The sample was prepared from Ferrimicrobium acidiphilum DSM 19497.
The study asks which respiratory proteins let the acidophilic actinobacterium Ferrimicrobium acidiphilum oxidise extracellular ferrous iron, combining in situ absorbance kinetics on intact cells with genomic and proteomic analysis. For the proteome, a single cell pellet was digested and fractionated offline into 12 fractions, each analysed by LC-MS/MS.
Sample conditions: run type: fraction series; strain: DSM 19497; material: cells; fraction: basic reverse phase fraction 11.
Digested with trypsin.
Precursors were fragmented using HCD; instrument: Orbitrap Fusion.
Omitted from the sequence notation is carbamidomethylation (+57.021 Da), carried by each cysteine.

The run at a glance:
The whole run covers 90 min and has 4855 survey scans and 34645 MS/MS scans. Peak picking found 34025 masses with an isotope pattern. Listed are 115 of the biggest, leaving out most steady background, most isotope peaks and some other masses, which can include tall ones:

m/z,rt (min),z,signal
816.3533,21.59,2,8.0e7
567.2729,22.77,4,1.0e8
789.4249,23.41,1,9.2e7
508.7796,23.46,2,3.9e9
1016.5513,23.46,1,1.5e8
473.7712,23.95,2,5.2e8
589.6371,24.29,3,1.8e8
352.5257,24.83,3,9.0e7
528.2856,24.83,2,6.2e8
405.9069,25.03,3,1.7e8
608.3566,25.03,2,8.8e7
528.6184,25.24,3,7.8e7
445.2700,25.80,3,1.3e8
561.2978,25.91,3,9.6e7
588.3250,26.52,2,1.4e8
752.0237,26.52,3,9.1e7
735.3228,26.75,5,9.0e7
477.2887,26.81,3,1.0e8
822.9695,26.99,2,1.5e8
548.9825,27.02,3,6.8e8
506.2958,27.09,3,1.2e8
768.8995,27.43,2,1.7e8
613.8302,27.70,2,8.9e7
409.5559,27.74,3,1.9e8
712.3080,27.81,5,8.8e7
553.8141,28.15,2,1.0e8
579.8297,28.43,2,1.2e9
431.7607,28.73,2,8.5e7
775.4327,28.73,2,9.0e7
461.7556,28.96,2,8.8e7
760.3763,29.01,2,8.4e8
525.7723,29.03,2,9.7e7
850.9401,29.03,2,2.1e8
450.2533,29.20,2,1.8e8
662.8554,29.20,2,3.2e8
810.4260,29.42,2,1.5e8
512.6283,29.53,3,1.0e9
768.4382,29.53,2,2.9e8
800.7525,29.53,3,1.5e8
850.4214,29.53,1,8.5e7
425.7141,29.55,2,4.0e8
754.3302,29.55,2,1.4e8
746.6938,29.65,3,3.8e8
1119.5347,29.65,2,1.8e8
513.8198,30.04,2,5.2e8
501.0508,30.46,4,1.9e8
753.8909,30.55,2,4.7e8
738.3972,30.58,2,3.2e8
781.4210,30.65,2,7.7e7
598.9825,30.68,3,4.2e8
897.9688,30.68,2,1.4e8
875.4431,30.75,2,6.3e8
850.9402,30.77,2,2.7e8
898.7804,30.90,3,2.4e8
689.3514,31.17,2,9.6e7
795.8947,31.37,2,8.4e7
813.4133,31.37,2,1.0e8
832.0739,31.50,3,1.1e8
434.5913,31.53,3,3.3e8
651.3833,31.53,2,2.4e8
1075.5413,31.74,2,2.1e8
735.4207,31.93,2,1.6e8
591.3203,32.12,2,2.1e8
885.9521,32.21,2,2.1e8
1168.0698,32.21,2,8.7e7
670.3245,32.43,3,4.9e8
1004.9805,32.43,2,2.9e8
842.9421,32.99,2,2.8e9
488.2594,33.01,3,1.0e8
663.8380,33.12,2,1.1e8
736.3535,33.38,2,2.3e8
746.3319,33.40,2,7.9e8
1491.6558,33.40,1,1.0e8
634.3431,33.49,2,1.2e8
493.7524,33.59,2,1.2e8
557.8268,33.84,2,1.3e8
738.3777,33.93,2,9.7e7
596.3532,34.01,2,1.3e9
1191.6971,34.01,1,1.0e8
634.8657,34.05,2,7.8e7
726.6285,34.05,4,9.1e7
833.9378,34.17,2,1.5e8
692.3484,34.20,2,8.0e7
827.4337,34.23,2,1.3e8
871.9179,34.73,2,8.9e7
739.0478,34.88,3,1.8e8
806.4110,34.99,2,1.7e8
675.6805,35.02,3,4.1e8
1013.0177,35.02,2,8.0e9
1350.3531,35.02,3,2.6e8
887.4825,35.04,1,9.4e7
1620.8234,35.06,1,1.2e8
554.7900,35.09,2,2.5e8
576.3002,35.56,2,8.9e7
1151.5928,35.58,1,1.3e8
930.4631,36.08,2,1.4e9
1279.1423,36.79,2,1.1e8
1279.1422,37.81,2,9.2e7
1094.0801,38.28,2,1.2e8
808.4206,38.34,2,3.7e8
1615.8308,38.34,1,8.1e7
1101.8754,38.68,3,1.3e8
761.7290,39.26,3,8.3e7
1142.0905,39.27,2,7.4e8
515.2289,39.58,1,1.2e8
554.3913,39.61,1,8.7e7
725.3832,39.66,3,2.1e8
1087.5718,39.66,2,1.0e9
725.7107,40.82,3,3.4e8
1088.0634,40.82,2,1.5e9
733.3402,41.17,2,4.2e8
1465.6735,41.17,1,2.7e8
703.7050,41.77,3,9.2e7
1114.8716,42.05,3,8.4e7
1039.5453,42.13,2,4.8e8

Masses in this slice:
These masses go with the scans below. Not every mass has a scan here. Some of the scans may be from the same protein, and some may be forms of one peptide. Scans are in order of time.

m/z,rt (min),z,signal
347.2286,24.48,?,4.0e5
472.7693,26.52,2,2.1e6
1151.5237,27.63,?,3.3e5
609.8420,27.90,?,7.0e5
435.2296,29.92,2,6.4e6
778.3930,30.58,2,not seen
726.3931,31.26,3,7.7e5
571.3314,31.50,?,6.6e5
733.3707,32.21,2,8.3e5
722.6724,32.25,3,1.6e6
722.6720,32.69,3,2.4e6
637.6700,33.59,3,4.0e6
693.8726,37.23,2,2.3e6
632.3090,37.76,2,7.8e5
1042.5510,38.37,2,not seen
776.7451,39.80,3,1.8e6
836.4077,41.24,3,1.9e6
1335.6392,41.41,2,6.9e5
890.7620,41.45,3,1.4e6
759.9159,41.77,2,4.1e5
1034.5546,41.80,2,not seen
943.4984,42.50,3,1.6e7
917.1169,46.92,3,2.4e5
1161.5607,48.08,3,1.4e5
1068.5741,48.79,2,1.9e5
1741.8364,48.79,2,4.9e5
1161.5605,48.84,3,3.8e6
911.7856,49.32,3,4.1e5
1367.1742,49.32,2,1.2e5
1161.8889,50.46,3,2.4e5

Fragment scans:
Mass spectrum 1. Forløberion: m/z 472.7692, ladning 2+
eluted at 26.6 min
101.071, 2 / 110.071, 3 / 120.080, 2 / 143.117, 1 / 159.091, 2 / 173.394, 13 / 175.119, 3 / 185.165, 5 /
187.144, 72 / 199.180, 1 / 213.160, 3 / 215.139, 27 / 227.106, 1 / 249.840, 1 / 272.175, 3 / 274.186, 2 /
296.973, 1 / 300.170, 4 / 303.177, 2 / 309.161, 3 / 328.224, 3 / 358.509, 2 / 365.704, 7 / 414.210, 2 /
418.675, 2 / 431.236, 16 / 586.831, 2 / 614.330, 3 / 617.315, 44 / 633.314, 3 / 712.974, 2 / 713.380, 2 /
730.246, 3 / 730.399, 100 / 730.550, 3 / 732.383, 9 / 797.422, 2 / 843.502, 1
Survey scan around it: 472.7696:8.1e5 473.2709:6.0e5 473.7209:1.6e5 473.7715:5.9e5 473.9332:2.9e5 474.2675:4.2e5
Assignments:
y5: 730.399
a2: 187.144
y4: 617.315
b2: 215.139
y3: 431.236
y5²⁺: 365.704
int LW: 300.170
b3: 328.224
y1: 175.119
int LW-CO: 272.175
y4²⁺: 309.161
y2: 303.177
Imm-W: 159.091
y3-NH3: 414.210
Imm-Q: 101.071
Possible peptides:
#1 TILWQQR - 99%
Source protein: Protease 2 (ptrB, A0A0D8FYJ7)

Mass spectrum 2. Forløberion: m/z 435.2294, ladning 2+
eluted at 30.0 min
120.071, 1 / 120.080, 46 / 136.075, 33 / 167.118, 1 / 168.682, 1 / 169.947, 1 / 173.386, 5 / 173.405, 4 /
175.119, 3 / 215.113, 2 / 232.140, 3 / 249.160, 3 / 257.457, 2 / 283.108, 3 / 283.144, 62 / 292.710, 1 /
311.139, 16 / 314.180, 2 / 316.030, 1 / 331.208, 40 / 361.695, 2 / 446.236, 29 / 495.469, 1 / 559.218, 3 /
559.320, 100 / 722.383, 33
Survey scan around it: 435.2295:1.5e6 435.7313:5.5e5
Assignments:
y5: 559.320
a2: 283.144
Imm-F: 120.080
y3: 331.208
y6: 722.383
Imm-Y: 136.075
y4: 446.236
b2: 311.139
y1: 175.119
y2: 232.140
y6²⁺: 361.695
y3-NH3: 314.180
y2-NH3: 215.113
Possible peptides:
#1 FYLDVGR - 99%
Source protein: Protease 2 (ptrB, A0A0D8FYJ7)

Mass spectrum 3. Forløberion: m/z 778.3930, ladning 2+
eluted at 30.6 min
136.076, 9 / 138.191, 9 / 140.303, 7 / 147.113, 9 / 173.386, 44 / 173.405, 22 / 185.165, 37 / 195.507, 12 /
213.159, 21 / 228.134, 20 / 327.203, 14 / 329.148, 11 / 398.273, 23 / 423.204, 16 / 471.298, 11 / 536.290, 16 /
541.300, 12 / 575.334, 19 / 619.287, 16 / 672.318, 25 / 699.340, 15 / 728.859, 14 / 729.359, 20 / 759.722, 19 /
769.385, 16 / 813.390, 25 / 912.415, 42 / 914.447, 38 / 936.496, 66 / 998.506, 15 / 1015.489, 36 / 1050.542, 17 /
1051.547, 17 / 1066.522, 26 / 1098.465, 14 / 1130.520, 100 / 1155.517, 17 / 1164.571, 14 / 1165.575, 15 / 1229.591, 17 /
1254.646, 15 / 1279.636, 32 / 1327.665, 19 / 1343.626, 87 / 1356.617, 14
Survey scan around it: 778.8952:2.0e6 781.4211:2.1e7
Assignments:
y9: 1130.520
y12: 1343.626
y7: 914.447
a2: 185.165
y8: 1015.489
y12-CH4SO: 1279.636
y9-CH4SO: 1066.522
y6: 813.390
y12²⁺: 672.318
b2: 213.159
int LGG: 228.134
y13²⁺ iso1: 729.359
y10: 1229.591
parent-H2O²⁺: 769.385
y3: 423.204
y4: 536.290
y5: 699.340
b4: 327.203
y13²⁺: 728.859
b6: 541.300
int GGVD: 329.148
Imm-Y: 136.076
Possible peptides:
#1 VLGGVDTTNYLTM[Oxidation]R - 99%
Source protein: Protease 2 (ptrB, A0A0D8FYJ7)

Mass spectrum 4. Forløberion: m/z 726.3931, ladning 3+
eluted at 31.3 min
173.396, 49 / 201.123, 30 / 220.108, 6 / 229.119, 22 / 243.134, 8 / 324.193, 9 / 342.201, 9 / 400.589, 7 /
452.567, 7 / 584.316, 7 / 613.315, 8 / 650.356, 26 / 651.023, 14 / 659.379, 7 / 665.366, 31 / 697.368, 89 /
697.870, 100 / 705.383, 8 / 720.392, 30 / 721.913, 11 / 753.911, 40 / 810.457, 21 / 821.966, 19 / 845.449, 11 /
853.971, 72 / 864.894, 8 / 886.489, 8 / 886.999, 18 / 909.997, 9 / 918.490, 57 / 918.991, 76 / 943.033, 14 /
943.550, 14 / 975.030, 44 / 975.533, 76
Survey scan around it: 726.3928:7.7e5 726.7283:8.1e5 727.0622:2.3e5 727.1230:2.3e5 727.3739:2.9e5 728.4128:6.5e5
Assignments:
y12²⁺ iso1: 697.870
y12²⁺: 697.368
y17²⁺ iso1: 975.533
y16²⁺ iso1: 918.991
y15²⁺: 853.971
y16²⁺: 918.490
y17²⁺: 975.030
y13²⁺: 753.911
y12-CH4SO²⁺: 665.366
a2: 201.123
parent-H2O³⁺: 720.392
y17³⁺: 650.356
b2: 229.119
y14²⁺: 810.457
y15-CH4SO²⁺: 821.966
y17-CH4SO²⁺: 943.033
y13-CH4SO²⁺: 721.913
y15-NH3²⁺: 845.449
b3-H2O: 324.193
b3: 342.201
int LE: 243.134
y16-CH4SO²⁺: 886.489
y10²⁺: 584.316
Possible peptides:
#1 EVLESLLPEHRPIGEALM[Oxidation]K - 90%
Source protein: Uncharacterized protein (FEAC_02540, A0A0D8FYU5)

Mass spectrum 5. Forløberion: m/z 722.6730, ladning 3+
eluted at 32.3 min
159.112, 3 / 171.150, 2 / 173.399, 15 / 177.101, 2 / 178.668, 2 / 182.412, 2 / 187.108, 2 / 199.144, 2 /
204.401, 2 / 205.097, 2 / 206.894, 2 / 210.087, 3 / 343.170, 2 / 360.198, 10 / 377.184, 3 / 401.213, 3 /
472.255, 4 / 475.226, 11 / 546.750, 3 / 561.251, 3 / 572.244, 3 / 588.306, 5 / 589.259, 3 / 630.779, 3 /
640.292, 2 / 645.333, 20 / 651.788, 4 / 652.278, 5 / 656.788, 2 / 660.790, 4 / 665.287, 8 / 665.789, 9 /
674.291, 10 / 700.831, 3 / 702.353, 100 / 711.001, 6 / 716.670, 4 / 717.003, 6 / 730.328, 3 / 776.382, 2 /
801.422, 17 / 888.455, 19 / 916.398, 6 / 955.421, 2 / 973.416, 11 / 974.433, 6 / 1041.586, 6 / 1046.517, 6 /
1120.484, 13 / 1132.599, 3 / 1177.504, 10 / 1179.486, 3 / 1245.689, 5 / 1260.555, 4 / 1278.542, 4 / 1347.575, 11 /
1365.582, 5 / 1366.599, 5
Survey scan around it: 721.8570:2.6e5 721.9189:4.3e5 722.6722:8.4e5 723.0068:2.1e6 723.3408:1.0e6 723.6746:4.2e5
Assignments:
y7: 702.353
y6: 645.333
y9: 888.455
y8: 801.422
b10: 1120.484
y4: 475.226
b9: 973.416
b13-H2O: 1347.575
y3: 360.198
b13-H2O²⁺: 674.291
b11: 1177.504
parent-NH3³⁺: 717.003
y11: 1046.517
b8: 916.398
b13: 1365.582
y5: 588.306
parent-H2O³⁺: 716.670
b12: 1278.542
b12-H2O: 1260.555
b12-H2O²⁺: 630.779
b5: 572.244
y8²⁺: 401.213
b11²⁺: 589.259
a2: 187.108
int GF: 205.097
int GF-CO: 177.101
y3-NH3: 343.170
Possible peptides:
#1 VN[Deamidated]GYHGTWGFGTSVGGIDANR - 95%
Source protein: L-lysine--8-amino-7-oxononanoate transaminase (bioK2, A0A0D8FS89)

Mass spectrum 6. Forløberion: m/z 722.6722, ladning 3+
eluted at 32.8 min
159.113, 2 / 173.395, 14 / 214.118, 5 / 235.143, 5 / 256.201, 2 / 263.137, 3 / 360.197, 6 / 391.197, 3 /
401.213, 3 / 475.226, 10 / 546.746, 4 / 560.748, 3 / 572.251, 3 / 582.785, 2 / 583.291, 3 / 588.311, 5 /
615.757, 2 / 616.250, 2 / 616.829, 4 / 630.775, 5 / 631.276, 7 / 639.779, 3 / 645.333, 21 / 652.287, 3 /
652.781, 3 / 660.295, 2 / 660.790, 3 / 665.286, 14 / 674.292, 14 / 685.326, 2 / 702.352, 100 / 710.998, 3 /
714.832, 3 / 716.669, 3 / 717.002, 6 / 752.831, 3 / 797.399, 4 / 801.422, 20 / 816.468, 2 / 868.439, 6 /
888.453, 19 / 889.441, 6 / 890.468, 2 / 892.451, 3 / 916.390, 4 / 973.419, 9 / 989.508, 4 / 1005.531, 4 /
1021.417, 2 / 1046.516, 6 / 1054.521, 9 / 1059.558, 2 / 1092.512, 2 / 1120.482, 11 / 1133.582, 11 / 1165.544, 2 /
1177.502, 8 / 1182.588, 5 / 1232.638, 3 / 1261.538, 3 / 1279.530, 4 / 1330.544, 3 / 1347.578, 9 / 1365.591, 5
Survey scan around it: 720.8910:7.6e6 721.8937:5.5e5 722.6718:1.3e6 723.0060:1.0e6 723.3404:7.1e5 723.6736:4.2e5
Assignments:
y7: 702.352
y6: 645.333
y8: 801.422
y9: 888.453
b13-H2O²⁺: 674.292
b10: 1120.482
y4: 475.226
b13-H2O: 1347.578
b9: 973.419
b11: 1177.502
b12-NH3²⁺: 631.276
y3: 360.197
parent-NH3³⁺: 717.002
y11: 1046.516
int VGG: 214.118
b12-H2O²⁺: 630.775
b13: 1365.591
y5: 588.311
b8: 916.390
y10: 989.508
y8²⁺: 401.213
b12-NH3: 1261.538
parent-H2O³⁺: 716.669
b12²⁺: 639.779
b15-NH3²⁺: 752.831
b10²⁺: 560.748
b5: 572.251
y7-NH3: 685.326
Possible peptides:
#1 VN[Deamidated]GYHGTWGFGTSVGGIDANR - 45%
Source protein: L-lysine--8-amino-7-oxononanoate transaminase (bioK2, A0A0D8FS89), if the peptide is right

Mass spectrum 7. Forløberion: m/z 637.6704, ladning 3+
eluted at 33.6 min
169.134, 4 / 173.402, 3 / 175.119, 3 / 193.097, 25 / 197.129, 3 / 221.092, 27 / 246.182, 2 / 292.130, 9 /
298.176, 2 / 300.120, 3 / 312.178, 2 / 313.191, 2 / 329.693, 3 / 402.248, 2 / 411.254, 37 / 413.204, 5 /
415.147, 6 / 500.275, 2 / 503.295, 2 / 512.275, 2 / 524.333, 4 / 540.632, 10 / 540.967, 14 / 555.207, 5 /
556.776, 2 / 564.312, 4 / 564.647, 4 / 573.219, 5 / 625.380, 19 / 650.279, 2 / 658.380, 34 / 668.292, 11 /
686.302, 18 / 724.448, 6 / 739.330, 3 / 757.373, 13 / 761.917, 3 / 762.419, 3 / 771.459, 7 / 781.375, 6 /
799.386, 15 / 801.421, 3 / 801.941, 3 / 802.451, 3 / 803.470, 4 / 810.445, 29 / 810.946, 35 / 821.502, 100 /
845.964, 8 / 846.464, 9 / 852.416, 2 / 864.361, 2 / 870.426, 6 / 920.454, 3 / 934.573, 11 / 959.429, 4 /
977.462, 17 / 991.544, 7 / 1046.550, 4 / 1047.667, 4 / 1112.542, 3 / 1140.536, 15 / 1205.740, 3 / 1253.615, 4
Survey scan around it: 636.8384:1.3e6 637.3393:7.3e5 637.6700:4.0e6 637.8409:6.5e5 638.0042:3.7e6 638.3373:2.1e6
Assignments:
y7: 821.502
y15²⁺ iso1: 810.946
y15²⁺: 810.445
b2: 221.092
a2: 193.097
y5: 625.380
y15³⁺ iso1: 540.967
y15³⁺: 540.632
y16²⁺ iso1: 846.464
b3: 292.130
y16²⁺: 845.964
int PSDD: 415.147
y6: 724.448
int PSDDGT: 573.219
y9: 1047.667
y4: 524.333
y16³⁺ iso1: 564.647
int PV-CO: 169.134
y16³⁺: 564.312
y11: 1205.740
y1: 175.119
y14²⁺ iso1: 762.419
int PSD: 300.120
int PV: 197.129
y14²⁺: 761.917
y2: 312.178
y5²⁺: 313.191
y7-H2O²⁺: 402.248
int PVT: 298.176
Possible peptides:
#1 GYAPSDDGTLIPVTLVHR - 98%
Source protein: Protease 2 (ptrB, A0A0D8FYJ7)

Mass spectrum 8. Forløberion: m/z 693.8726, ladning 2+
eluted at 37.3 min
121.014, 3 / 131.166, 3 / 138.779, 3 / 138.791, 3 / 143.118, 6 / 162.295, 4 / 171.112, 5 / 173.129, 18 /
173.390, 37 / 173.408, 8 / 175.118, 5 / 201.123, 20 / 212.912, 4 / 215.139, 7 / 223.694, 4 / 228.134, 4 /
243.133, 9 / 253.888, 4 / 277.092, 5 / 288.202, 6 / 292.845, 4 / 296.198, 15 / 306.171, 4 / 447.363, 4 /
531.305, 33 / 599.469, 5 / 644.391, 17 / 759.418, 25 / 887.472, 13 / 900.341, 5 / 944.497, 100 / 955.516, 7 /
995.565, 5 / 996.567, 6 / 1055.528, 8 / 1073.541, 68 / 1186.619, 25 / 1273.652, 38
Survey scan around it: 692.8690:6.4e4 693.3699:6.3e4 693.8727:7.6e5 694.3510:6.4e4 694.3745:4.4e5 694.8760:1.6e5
Assignments:
y8: 944.497
y9: 1073.541
y11: 1273.652
y4: 531.305
y10: 1186.619
y6: 759.418
b2: 201.123
a2: 173.129
y5: 644.391
b3-H2O: 296.198
y7: 887.472
int LE: 243.133
y9-H2O: 1055.528
int LE-CO: 215.139
y2: 288.202
int IG-CO: 143.118
int IG: 171.112
y1: 175.118
Possible peptides:
#1 ISLEGQDIGWLR - 99%
Source protein: TIGR04255 family protein (FEAC_19840, A0A0D8FTJ7)

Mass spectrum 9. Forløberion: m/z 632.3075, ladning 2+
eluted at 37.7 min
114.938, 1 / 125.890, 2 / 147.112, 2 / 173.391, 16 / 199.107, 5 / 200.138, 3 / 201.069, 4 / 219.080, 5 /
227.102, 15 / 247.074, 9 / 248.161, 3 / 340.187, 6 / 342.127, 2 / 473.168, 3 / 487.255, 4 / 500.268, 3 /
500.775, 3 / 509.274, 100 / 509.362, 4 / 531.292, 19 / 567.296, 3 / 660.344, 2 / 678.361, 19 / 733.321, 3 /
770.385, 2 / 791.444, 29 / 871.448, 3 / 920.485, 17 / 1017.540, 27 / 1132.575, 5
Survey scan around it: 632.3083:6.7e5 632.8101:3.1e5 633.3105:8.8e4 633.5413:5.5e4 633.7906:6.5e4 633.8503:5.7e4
Assignments:
y8²⁺: 509.274
y6: 791.444
y8: 1017.540
y5: 678.361
y4: 531.292
y7: 920.485
int PE: 227.102
b2: 247.074
int PEI: 340.187
a2: 219.080
int PE-CO: 199.107
y9: 1132.575
int PEIF: 487.255
b4: 473.168
y2: 248.161
y8-H2O²⁺: 500.268
b6: 733.321
y5-H2O: 660.344
int PEIFPW: 770.385
y1: 147.112
int DPE: 342.127
Possible peptides:
#1 MDPEIFPWTK - 99%
Source protein: Aspartyl/asparaginyl beta-hydroxylase (FEAC_21390, A0A0D8FS92)

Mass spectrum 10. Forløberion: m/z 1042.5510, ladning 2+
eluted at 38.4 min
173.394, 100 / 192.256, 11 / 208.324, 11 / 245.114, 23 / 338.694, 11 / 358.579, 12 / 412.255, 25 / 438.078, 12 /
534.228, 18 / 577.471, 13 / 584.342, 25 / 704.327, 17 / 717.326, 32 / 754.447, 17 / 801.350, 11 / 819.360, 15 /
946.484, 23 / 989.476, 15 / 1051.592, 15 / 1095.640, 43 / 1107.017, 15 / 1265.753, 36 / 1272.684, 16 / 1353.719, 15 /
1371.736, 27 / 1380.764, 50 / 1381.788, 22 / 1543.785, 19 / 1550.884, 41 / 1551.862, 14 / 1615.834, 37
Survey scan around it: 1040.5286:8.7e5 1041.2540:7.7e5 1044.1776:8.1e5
Assignments:
y14: 1380.764
y11: 1095.640
y16: 1550.884
y13: 1265.753
y6: 584.342
y4: 412.255
b5: 534.228
y8: 754.447
b7: 704.327
b10: 989.476
b8: 819.360
b8-H2O: 801.350
Possible peptides:
#1 AEVSM[Oxidation]GLDGIEVLAVTAPAPK - 90%
Source protein: Uncharacterized protein (FEAC_02540, A0A0D8FYU5)

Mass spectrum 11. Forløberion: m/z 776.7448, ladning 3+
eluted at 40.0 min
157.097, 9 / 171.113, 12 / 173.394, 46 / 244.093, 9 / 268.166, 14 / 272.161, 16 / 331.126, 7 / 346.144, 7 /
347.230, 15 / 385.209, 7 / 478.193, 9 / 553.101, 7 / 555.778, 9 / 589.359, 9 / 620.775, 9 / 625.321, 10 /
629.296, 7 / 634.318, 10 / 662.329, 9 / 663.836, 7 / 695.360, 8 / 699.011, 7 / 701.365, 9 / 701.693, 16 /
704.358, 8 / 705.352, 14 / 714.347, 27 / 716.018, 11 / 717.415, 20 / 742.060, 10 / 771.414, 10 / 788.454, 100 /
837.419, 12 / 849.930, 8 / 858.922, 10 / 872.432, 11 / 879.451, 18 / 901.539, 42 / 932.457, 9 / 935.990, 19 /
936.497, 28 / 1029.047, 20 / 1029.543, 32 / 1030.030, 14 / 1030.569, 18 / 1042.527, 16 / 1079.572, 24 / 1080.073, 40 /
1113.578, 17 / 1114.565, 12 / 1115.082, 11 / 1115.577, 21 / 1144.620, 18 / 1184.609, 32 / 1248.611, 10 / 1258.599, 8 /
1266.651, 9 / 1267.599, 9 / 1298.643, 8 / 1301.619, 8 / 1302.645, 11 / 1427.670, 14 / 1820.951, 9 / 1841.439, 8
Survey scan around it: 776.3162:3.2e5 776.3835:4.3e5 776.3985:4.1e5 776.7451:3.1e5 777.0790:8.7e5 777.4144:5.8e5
Assignments:
y7: 788.454
y8: 901.539
y19²⁺ iso1: 1080.073
y18²⁺ iso1: 1029.543
b11: 1184.609
y17²⁺ iso1: 936.497
b13²⁺: 714.347
y19²⁺: 1079.572
y20²⁺ iso1: 1115.577
y6: 717.415
y18²⁺: 1029.047
y17²⁺: 935.990
y16²⁺: 879.451
y10: 1144.620
y9: 1030.569
b10: 1113.578
b9: 1042.527
b3: 272.161
y3: 347.230
b13-H2O²⁺: 705.352
b13: 1427.670
b2: 171.113
y20²⁺: 1115.082
y7-NH3: 771.414
y5: 589.359
int NE: 244.093
b12: 1298.643
Possible peptides:
#1 VATWLDRAEAANEIAQEISLK - 99%
Source protein: Uncharacterized protein (FEAC_02540, A0A0D8FYU5)

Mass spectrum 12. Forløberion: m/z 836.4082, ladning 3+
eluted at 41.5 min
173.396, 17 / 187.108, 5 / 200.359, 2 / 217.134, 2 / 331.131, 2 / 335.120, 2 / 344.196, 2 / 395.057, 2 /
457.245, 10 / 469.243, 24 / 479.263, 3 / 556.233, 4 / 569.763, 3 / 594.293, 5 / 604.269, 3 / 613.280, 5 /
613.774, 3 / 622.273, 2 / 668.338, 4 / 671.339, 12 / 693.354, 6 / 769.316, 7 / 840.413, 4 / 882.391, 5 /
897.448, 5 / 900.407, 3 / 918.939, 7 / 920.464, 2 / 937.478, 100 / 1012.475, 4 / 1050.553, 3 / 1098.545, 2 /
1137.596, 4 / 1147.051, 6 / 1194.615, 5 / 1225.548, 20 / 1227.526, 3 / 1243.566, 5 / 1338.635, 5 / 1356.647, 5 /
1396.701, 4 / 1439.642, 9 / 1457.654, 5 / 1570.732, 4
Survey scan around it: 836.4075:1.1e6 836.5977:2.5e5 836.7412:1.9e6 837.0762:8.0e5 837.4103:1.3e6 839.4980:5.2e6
Assignments:
y8: 937.478
y8²⁺: 469.243
b6: 671.339
int VPPY: 457.245
b14-H2O: 1439.642
y17²⁺: 918.939
y21²⁺: 1147.051
y6: 693.354
y5: 594.293
y11: 1194.615
b14: 1457.654
a2: 187.108
b15: 1570.732
y10: 1137.596
y7: 840.413
y13: 1396.701
int PNTQD: 556.233
int PPYVPN: 668.338
y9: 1050.553
y4: 479.263
y20²⁺: 1098.545
y8-NH3: 920.464
int PFV: 344.196
Possible peptides:
#1 DVPPYVPNTQDSGSIPFVDFANK - 99%
Source protein: DUF929 domain-containing protein (FEAC_12650, A0A0D8FV04)

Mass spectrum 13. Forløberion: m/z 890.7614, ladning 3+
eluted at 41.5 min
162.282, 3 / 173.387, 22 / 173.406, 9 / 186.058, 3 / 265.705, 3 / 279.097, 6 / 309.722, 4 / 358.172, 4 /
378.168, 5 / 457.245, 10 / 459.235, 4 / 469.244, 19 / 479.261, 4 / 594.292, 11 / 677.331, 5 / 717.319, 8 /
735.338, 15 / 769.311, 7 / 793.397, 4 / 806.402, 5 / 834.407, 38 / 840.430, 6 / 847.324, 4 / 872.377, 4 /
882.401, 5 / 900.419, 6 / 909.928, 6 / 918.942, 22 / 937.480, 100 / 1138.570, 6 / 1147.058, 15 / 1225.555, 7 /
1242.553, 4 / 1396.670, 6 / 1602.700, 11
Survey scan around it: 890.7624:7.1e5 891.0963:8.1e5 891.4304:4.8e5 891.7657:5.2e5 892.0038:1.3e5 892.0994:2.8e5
Against scan 12, this peptide measures about 163.06 Da heavier. Recurring here: scan 12's y4, y5, y7, y8, y8²⁺, y13, y17²⁺ and y21²⁺. Shifted by that mass: scan 12's b6 to 834.407 (b7 here).
Assignments:
y8: 937.480
b7: 834.407
y17²⁺: 918.942
y8²⁺: 469.244
b6: 735.338
y21²⁺: 1147.058
b15-H2O: 1602.700
y5: 594.292
int VPPY: 457.245
b6-H2O: 717.319
y7: 840.430
b2: 279.097
y13: 1396.670
y17-H2O²⁺: 909.928
int PFVDFA: 677.331
b3: 378.168
y4: 479.261
Possible peptides:
#1 YDVPPYVPNTQDSGSIPFVDFANK - 90%
Source protein: DUF929 domain-containing protein (FEAC_12650, A0A0D8FV04)

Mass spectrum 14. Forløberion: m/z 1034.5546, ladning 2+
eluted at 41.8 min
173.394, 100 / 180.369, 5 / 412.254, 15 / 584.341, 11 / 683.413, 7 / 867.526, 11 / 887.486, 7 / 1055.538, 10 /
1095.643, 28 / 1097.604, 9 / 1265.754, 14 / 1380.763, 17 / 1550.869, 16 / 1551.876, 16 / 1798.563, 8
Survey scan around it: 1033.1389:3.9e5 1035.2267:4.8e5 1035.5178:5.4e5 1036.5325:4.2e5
Against scan 10, the neutral mass is about 15.99 Da lighter. Recurring here: that scan's y4, y6, y11, y13, y14 and y16.
Assignments:
y11: 1095.643
y14: 1380.763
y16 iso1: 1551.876
y16: 1550.869
y4: 412.254
y13: 1265.754
y9: 867.526
y6: 584.341
y7: 683.413
Possible peptides:
#1 AEVSMGLDGIEVLAVTAPAPK - 90%
Source protein: Uncharacterized protein (FEAC_02540, A0A0D8FYU5)

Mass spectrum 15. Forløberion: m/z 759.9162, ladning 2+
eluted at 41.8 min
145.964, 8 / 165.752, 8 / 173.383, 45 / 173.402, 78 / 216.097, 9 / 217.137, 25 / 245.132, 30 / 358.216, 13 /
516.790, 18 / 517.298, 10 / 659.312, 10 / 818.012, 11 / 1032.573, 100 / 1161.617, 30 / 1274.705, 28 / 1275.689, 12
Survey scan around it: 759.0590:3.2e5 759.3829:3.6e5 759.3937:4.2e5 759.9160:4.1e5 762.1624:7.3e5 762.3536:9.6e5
Assignments:
y8: 1032.573
y9: 1161.617
b2: 245.132
y10: 1274.705
a2: 217.137
y8²⁺: 516.790
b3: 358.216
Possible peptides:
#1 MILEPEELILYR - 90%
Source protein: Oxygen sensor histidine kinase NreB (nreB, A0A0D8FVN6)

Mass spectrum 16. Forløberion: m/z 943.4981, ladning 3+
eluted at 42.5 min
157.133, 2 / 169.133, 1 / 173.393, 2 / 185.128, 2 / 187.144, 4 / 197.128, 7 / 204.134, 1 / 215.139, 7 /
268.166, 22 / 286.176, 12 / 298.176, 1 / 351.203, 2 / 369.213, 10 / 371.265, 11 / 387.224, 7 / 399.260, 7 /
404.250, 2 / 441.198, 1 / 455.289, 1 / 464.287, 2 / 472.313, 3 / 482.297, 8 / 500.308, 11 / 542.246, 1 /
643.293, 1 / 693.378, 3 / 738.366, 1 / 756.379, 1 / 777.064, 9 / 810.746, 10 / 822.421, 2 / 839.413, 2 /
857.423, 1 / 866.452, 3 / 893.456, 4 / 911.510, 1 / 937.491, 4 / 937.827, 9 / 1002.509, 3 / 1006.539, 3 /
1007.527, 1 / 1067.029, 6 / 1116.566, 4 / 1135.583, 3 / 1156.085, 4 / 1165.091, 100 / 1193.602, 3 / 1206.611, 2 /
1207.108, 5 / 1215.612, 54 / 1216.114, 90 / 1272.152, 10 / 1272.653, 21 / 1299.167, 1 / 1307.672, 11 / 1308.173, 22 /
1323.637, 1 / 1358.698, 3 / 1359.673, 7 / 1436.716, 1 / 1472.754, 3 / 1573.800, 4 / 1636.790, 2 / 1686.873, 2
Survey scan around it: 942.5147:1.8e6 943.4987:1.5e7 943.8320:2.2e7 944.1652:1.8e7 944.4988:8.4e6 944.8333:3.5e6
Assignments:
y22²⁺: 1165.091
y23²⁺ iso1: 1216.114
y23²⁺: 1215.612
y25²⁺ iso1: 1308.173
b3-H2O: 268.166
y12: 1272.653
b3: 286.176
b5: 500.308
a4: 371.265
y25²⁺: 1307.672
y24²⁺: 1272.152
parent-NH3³⁺: 937.827
b5-H2O: 482.297
y4-NH3: 387.224
b2-H2O: 197.128
b4: 399.260
b2: 215.139
y13: 1359.673
y20²⁺: 1067.029
y23-NH3²⁺: 1207.108
y15: 1573.800
y22-H2O²⁺: 1156.085
parent-H2O³⁺: 937.491
a2: 187.144
y21²⁺: 1116.566
y9: 893.456
y7: 693.378
y19²⁺: 1002.509
y11: 1135.583
y14: 1472.754
a5: 472.313
y10: 1006.539
y23-H2O²⁺: 1206.611
int AI-CO: 157.133
y8: 822.421
int AI: 185.128
y4: 404.250
y2: 204.134
int TPV: 298.176
int PVED: 441.198
int PVEDT: 542.246
y25-NH3²⁺: 1299.167
int PVEDTT: 643.293
Possible peptides:
#1 LTAITPVEDTTLTLSHELAESTTSLGK - 99%
Source protein: Uncharacterized protein (FEAC_25880, A0A0D8FQY1)

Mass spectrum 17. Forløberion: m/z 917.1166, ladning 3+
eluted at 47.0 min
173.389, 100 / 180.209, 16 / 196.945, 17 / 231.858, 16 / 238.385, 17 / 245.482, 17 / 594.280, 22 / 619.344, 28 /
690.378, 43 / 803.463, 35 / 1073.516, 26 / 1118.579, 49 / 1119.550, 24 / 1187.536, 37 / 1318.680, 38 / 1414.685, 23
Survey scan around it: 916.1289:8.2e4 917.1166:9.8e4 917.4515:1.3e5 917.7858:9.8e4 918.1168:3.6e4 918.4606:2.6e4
Assignments:
y10: 1118.579
y6: 690.378
y12: 1318.680
b12: 1187.536
y7: 803.463
y5: 619.344
Possible peptides:
#1 VQVADAGDM[Oxidation]GINPFSIDEAIATIETR - 60%
Source protein: Guanidinobutyrase (gbh, A0A0D8FTS3), if the peptide is right

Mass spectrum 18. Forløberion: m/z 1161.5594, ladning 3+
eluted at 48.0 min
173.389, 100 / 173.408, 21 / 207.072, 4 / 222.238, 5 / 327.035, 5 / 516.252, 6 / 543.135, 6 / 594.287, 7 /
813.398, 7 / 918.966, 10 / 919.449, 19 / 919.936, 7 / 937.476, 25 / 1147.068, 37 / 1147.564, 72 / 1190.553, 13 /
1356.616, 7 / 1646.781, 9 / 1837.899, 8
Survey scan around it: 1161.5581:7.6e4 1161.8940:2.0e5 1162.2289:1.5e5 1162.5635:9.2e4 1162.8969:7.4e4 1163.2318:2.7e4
Assignments:
y21²⁺ iso1: 1147.564
y21²⁺: 1147.068
y8: 937.476
b10: 1190.553
b14: 1646.781
y5: 594.287
b7: 813.398
Possible peptides:
#1 EN[Deamidated]DLLNLYDVPPYVPNTQDSGSIPFVDFANK - 30%
#2 ENDLLN[Deamidated]LYDVPPYVPNTQDSGSIPFVDFANK - 25%
The doubt is over which residue is modified.
Source protein: DUF929 domain-containing protein (FEAC_12650, A0A0D8FV04), if the peptide is right

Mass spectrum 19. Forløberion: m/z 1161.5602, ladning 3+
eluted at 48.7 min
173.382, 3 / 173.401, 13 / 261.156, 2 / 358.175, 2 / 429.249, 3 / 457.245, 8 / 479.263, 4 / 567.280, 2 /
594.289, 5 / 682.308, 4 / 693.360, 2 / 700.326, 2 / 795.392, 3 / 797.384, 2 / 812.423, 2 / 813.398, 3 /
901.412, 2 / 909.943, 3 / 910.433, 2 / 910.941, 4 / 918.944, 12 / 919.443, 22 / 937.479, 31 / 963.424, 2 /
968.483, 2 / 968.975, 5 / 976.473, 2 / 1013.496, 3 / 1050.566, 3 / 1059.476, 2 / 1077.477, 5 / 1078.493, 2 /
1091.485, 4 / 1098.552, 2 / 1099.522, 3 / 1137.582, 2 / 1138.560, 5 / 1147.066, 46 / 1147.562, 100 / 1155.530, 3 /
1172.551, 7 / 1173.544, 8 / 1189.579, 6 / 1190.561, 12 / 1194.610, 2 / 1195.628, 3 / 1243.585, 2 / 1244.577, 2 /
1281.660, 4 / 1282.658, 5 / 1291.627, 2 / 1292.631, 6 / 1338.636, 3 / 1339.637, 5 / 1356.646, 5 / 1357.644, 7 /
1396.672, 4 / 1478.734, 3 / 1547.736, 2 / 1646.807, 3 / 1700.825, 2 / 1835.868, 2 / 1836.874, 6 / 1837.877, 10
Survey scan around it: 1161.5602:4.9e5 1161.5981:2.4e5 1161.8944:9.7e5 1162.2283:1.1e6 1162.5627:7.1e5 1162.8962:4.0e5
Compared with scan 13, this peptide measures about 812.40 Da heavier. Shared peaks include scan 13's y4, y5, y8, y13, y17²⁺ and y21²⁺. Shifted by that mass: scan 13's b2 to 1091.485 (b9 here), b3 to 1190.561 (b10 here), b6 to 1547.736 (b13 here), b7 to 1646.807 (b14 here).
Assignments:
y21²⁺ iso1: 1147.562
y21²⁺: 1147.066
y8: 937.479
y17²⁺ iso1: 919.443
b10: 1190.561
y17²⁺: 918.944
y17 iso1: 1837.877
int VPPY: 457.245
b10-NH3: 1173.544
b10-H2O: 1172.551
y17: 1836.874
y5: 594.289
y21-NH3²⁺: 1138.560
y12 iso1: 1282.658
y4: 479.263
y13: 1396.672
y12: 1281.660
b9: 1091.485
b6-H2O: 682.308
y17-NH3²⁺ iso1: 910.941
b7-H2O: 795.392
b14: 1646.807
b7: 813.398
y9: 1050.566
y17-H2O²⁺: 909.943
y18²⁺: 968.483
y11: 1194.610
b6: 700.326
y6: 693.360
y20²⁺: 1098.552
b13: 1547.736
y17-NH3²⁺: 910.433
int PPY: 358.175
b8: 976.473
y2: 261.156
y10: 1137.582
b5-H2O: 567.280
Possible peptides:
#1 ENDLLN[Deamidated]LYDVPPYVPNTQDSGSIPFVDFANK - 95%
Source protein: DUF929 domain-containing protein (FEAC_12650, A0A0D8FV04)

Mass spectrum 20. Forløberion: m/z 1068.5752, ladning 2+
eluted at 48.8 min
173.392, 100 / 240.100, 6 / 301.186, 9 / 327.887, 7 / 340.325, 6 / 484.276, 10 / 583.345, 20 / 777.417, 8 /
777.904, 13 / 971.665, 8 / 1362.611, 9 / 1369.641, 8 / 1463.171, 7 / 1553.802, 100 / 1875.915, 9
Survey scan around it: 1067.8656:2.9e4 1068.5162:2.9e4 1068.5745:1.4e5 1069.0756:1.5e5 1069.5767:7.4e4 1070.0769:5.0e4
Assignments:
y15: 1553.802
b5: 583.345
b4: 484.276
y3: 301.186
Possible peptides:
#1 LLEQVPGMTTAFFSILSPGK - 60%
Source protein: Aspartyl/asparaginyl beta-hydroxylase (FEAC_21390, A0A0D8FS92), if the peptide is right

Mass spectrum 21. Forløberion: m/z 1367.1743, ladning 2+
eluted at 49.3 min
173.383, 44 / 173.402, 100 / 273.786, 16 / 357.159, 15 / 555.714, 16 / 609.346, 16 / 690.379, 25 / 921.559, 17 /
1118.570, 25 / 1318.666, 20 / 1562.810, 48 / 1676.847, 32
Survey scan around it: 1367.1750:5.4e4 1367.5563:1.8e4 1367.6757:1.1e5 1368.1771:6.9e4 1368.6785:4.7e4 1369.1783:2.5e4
Assignments:
y14: 1562.810
y15: 1676.847
y6: 690.379
y10: 1118.570
Possible peptides:
#1 VQVADAGDMGINPFSIDEAIATIETR - 60%
Source protein: Guanidinobutyrase (gbh, A0A0D8FTS3), if the peptide is right

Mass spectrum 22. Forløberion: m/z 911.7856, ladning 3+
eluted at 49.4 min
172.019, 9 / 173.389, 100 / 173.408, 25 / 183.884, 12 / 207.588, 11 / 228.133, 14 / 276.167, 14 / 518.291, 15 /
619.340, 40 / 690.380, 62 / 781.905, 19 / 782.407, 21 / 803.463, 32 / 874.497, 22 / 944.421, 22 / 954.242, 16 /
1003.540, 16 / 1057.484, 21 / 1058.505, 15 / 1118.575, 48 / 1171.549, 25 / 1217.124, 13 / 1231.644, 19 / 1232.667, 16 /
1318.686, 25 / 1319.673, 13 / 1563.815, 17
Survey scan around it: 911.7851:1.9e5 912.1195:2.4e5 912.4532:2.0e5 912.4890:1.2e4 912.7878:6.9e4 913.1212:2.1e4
Assignments:
y6: 690.380
y10: 1118.575
y5: 619.340
y7: 803.463
b12: 1171.549
y12: 1318.686
b10: 944.421
y8: 874.497
y14²⁺ iso1: 782.407
b11: 1057.484
y11: 1231.644
y14²⁺: 781.905
y9: 1003.540
y4: 518.291
y2: 276.167
b2: 228.133
Possible peptides:
#1 VQVADAGDMGINPFSIDEAIATIETR - 99%
Source protein: Guanidinobutyrase (gbh, A0A0D8FTS3)

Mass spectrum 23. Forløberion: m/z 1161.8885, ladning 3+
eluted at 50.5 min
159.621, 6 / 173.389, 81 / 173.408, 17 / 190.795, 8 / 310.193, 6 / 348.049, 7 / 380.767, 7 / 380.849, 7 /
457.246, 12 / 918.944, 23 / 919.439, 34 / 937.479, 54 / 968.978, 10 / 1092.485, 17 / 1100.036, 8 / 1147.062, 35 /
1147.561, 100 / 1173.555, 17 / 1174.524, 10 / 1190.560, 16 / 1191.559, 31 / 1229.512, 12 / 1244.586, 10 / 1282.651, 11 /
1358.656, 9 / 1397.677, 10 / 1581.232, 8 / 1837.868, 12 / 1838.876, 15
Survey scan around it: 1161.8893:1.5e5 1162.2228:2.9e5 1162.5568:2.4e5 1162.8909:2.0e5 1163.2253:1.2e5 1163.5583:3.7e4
Assignments:
y8: 937.479
y21²⁺: 1147.062
y17²⁺ iso1: 919.439
y17²⁺: 918.944
b9: 1092.485
int VPPY: 457.246
b10-NH3: 1174.524
Possible peptides:
#1 EN[Deamidated]DLLN[Deamidated]LYDVPPYVPNTQDSGSIPFVDFANK - 30%
#2 EN[Deamidated]DLLNLYDVPPYVPNTQ[Deamidated]DSGSIPFVDFANK - 10%
#3 ENDLLN[Deamidated]LYDVPPYVPNTQ[Deamidated]DSGSIPFVDFANK - 5%
#4 EN[Deamidated]DLLNLYDVPPYVPN[Deamidated]TQDSGSIPFVDFANK - 5%
The doubt is over which residue is modified.
Source protein: DUF929 domain-containing protein (FEAC_12650, A0A0D8FV04), if the peptide is right

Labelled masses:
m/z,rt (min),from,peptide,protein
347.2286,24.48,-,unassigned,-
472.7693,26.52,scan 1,TILWQQR,ptrB
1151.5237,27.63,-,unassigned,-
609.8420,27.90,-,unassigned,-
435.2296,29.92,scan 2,FYLDVGR,ptrB
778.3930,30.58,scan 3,VLGGVDTTNYLTM[Oxidation]R,ptrB
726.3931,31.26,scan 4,EVLESLLPEHRPIGEALM[Oxidation]K,Uncharacterized protein (A0A0D8FYU5)
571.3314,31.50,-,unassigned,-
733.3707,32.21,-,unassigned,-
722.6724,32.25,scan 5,VN[Deamidated]GYHGTWGFGTSVGGIDANR,bioK2
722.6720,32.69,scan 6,VN[Deamidated]GYHGTWGFGTSVGGIDANR (only a guess),"bioK2, if the peptide is right"
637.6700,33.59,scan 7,GYAPSDDGTLIPVTLVHR,ptrB
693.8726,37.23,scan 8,ISLEGQDIGWLR,TIGR04255 family protein (A0A0D8FTJ7)
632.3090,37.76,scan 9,MDPEIFPWTK,Aspartyl/asparaginyl beta-hydroxylase (A0A0D8FS92)
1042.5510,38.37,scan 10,AEVSM[Oxidation]GLDGIEVLAVTAPAPK,Uncharacterized protein (A0A0D8FYU5)
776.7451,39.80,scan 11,VATWLDRAEAANEIAQEISLK,Uncharacterized protein (A0A0D8FYU5)
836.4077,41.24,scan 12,DVPPYVPNTQDSGSIPFVDFANK,DUF929 domain-containing protein (A0A0D8FV04)
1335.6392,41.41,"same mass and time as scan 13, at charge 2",YDVPPYVPNTQDSGSIPFVDFANK,DUF929 domain-containing protein (A0A0D8FV04)
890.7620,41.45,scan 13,YDVPPYVPNTQDSGSIPFVDFANK,DUF929 domain-containing protein (A0A0D8FV04)
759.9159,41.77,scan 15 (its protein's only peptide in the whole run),MILEPEELILYR,nreB (rests on one peptide)
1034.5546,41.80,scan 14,AEVSMGLDGIEVLAVTAPAPK,Uncharacterized protein (A0A0D8FYU5)
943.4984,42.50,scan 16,LTAITPVEDTTLTLSHELAESTTSLGK,Uncharacterized protein (A0A0D8FQY1)
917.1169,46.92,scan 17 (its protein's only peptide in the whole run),VQVADAGDM[Oxidation]GINPFSIDEAIATIETR (uncertain),"gbh, if the peptide is right (rests on one peptide)"
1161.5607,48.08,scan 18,EN[Deamidated]DLLNLYDVPPYVPNTQDSGSIPFVDFANK (only a guess),"DUF929 domain-containing protein (A0A0D8FV04), if the peptide is right"
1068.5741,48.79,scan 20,LLEQVPGMTTAFFSILSPGK (uncertain),"Aspartyl/asparaginyl beta-hydroxylase (A0A0D8FS92), if the peptide is right"
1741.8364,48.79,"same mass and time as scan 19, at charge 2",ENDLLN[Deamidated]LYDVPPYVPNTQDSGSIPFVDFANK,DUF929 domain-containing protein (A0A0D8FV04)
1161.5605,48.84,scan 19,ENDLLN[Deamidated]LYDVPPYVPNTQDSGSIPFVDFANK,DUF929 domain-containing protein (A0A0D8FV04)
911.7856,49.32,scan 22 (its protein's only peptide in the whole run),VQVADAGDMGINPFSIDEAIATIETR,gbh (rests on one peptide)
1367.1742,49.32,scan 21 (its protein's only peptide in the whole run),VQVADAGDMGINPFSIDEAIATIETR (uncertain),"gbh, if the peptide is right (rests on one peptide)"
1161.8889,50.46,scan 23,EN[Deamidated]DLLN[Deamidated]LYDVPPYVPNTQDSGSIPFVDFANK (only a guess),"DUF929 domain-containing protein (A0A0D8FV04), if the peptide is right"

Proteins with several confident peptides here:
- Scans 1, 2, 3 and 7: 4 peptides of Protease 2 (ptrB, A0A0D8FYJ7). These scans cover residues 259-265 and 436-474 of its 718 residues.
- Scans 4, 10, 11 and 14: 3 peptides of Uncharacterized protein (FEAC_02540, A0A0D8FYU5). These scans cover residues 49-69, 180-198 and 241-261 of its 439 residues.
- Scans 12, 13 and 19: 3 peptides of DUF929 domain-containing protein (FEAC_12650, A0A0D8FV04). These scans cover residues 179-209 of its 280 residues. Scans 18 and 23 may belong here too.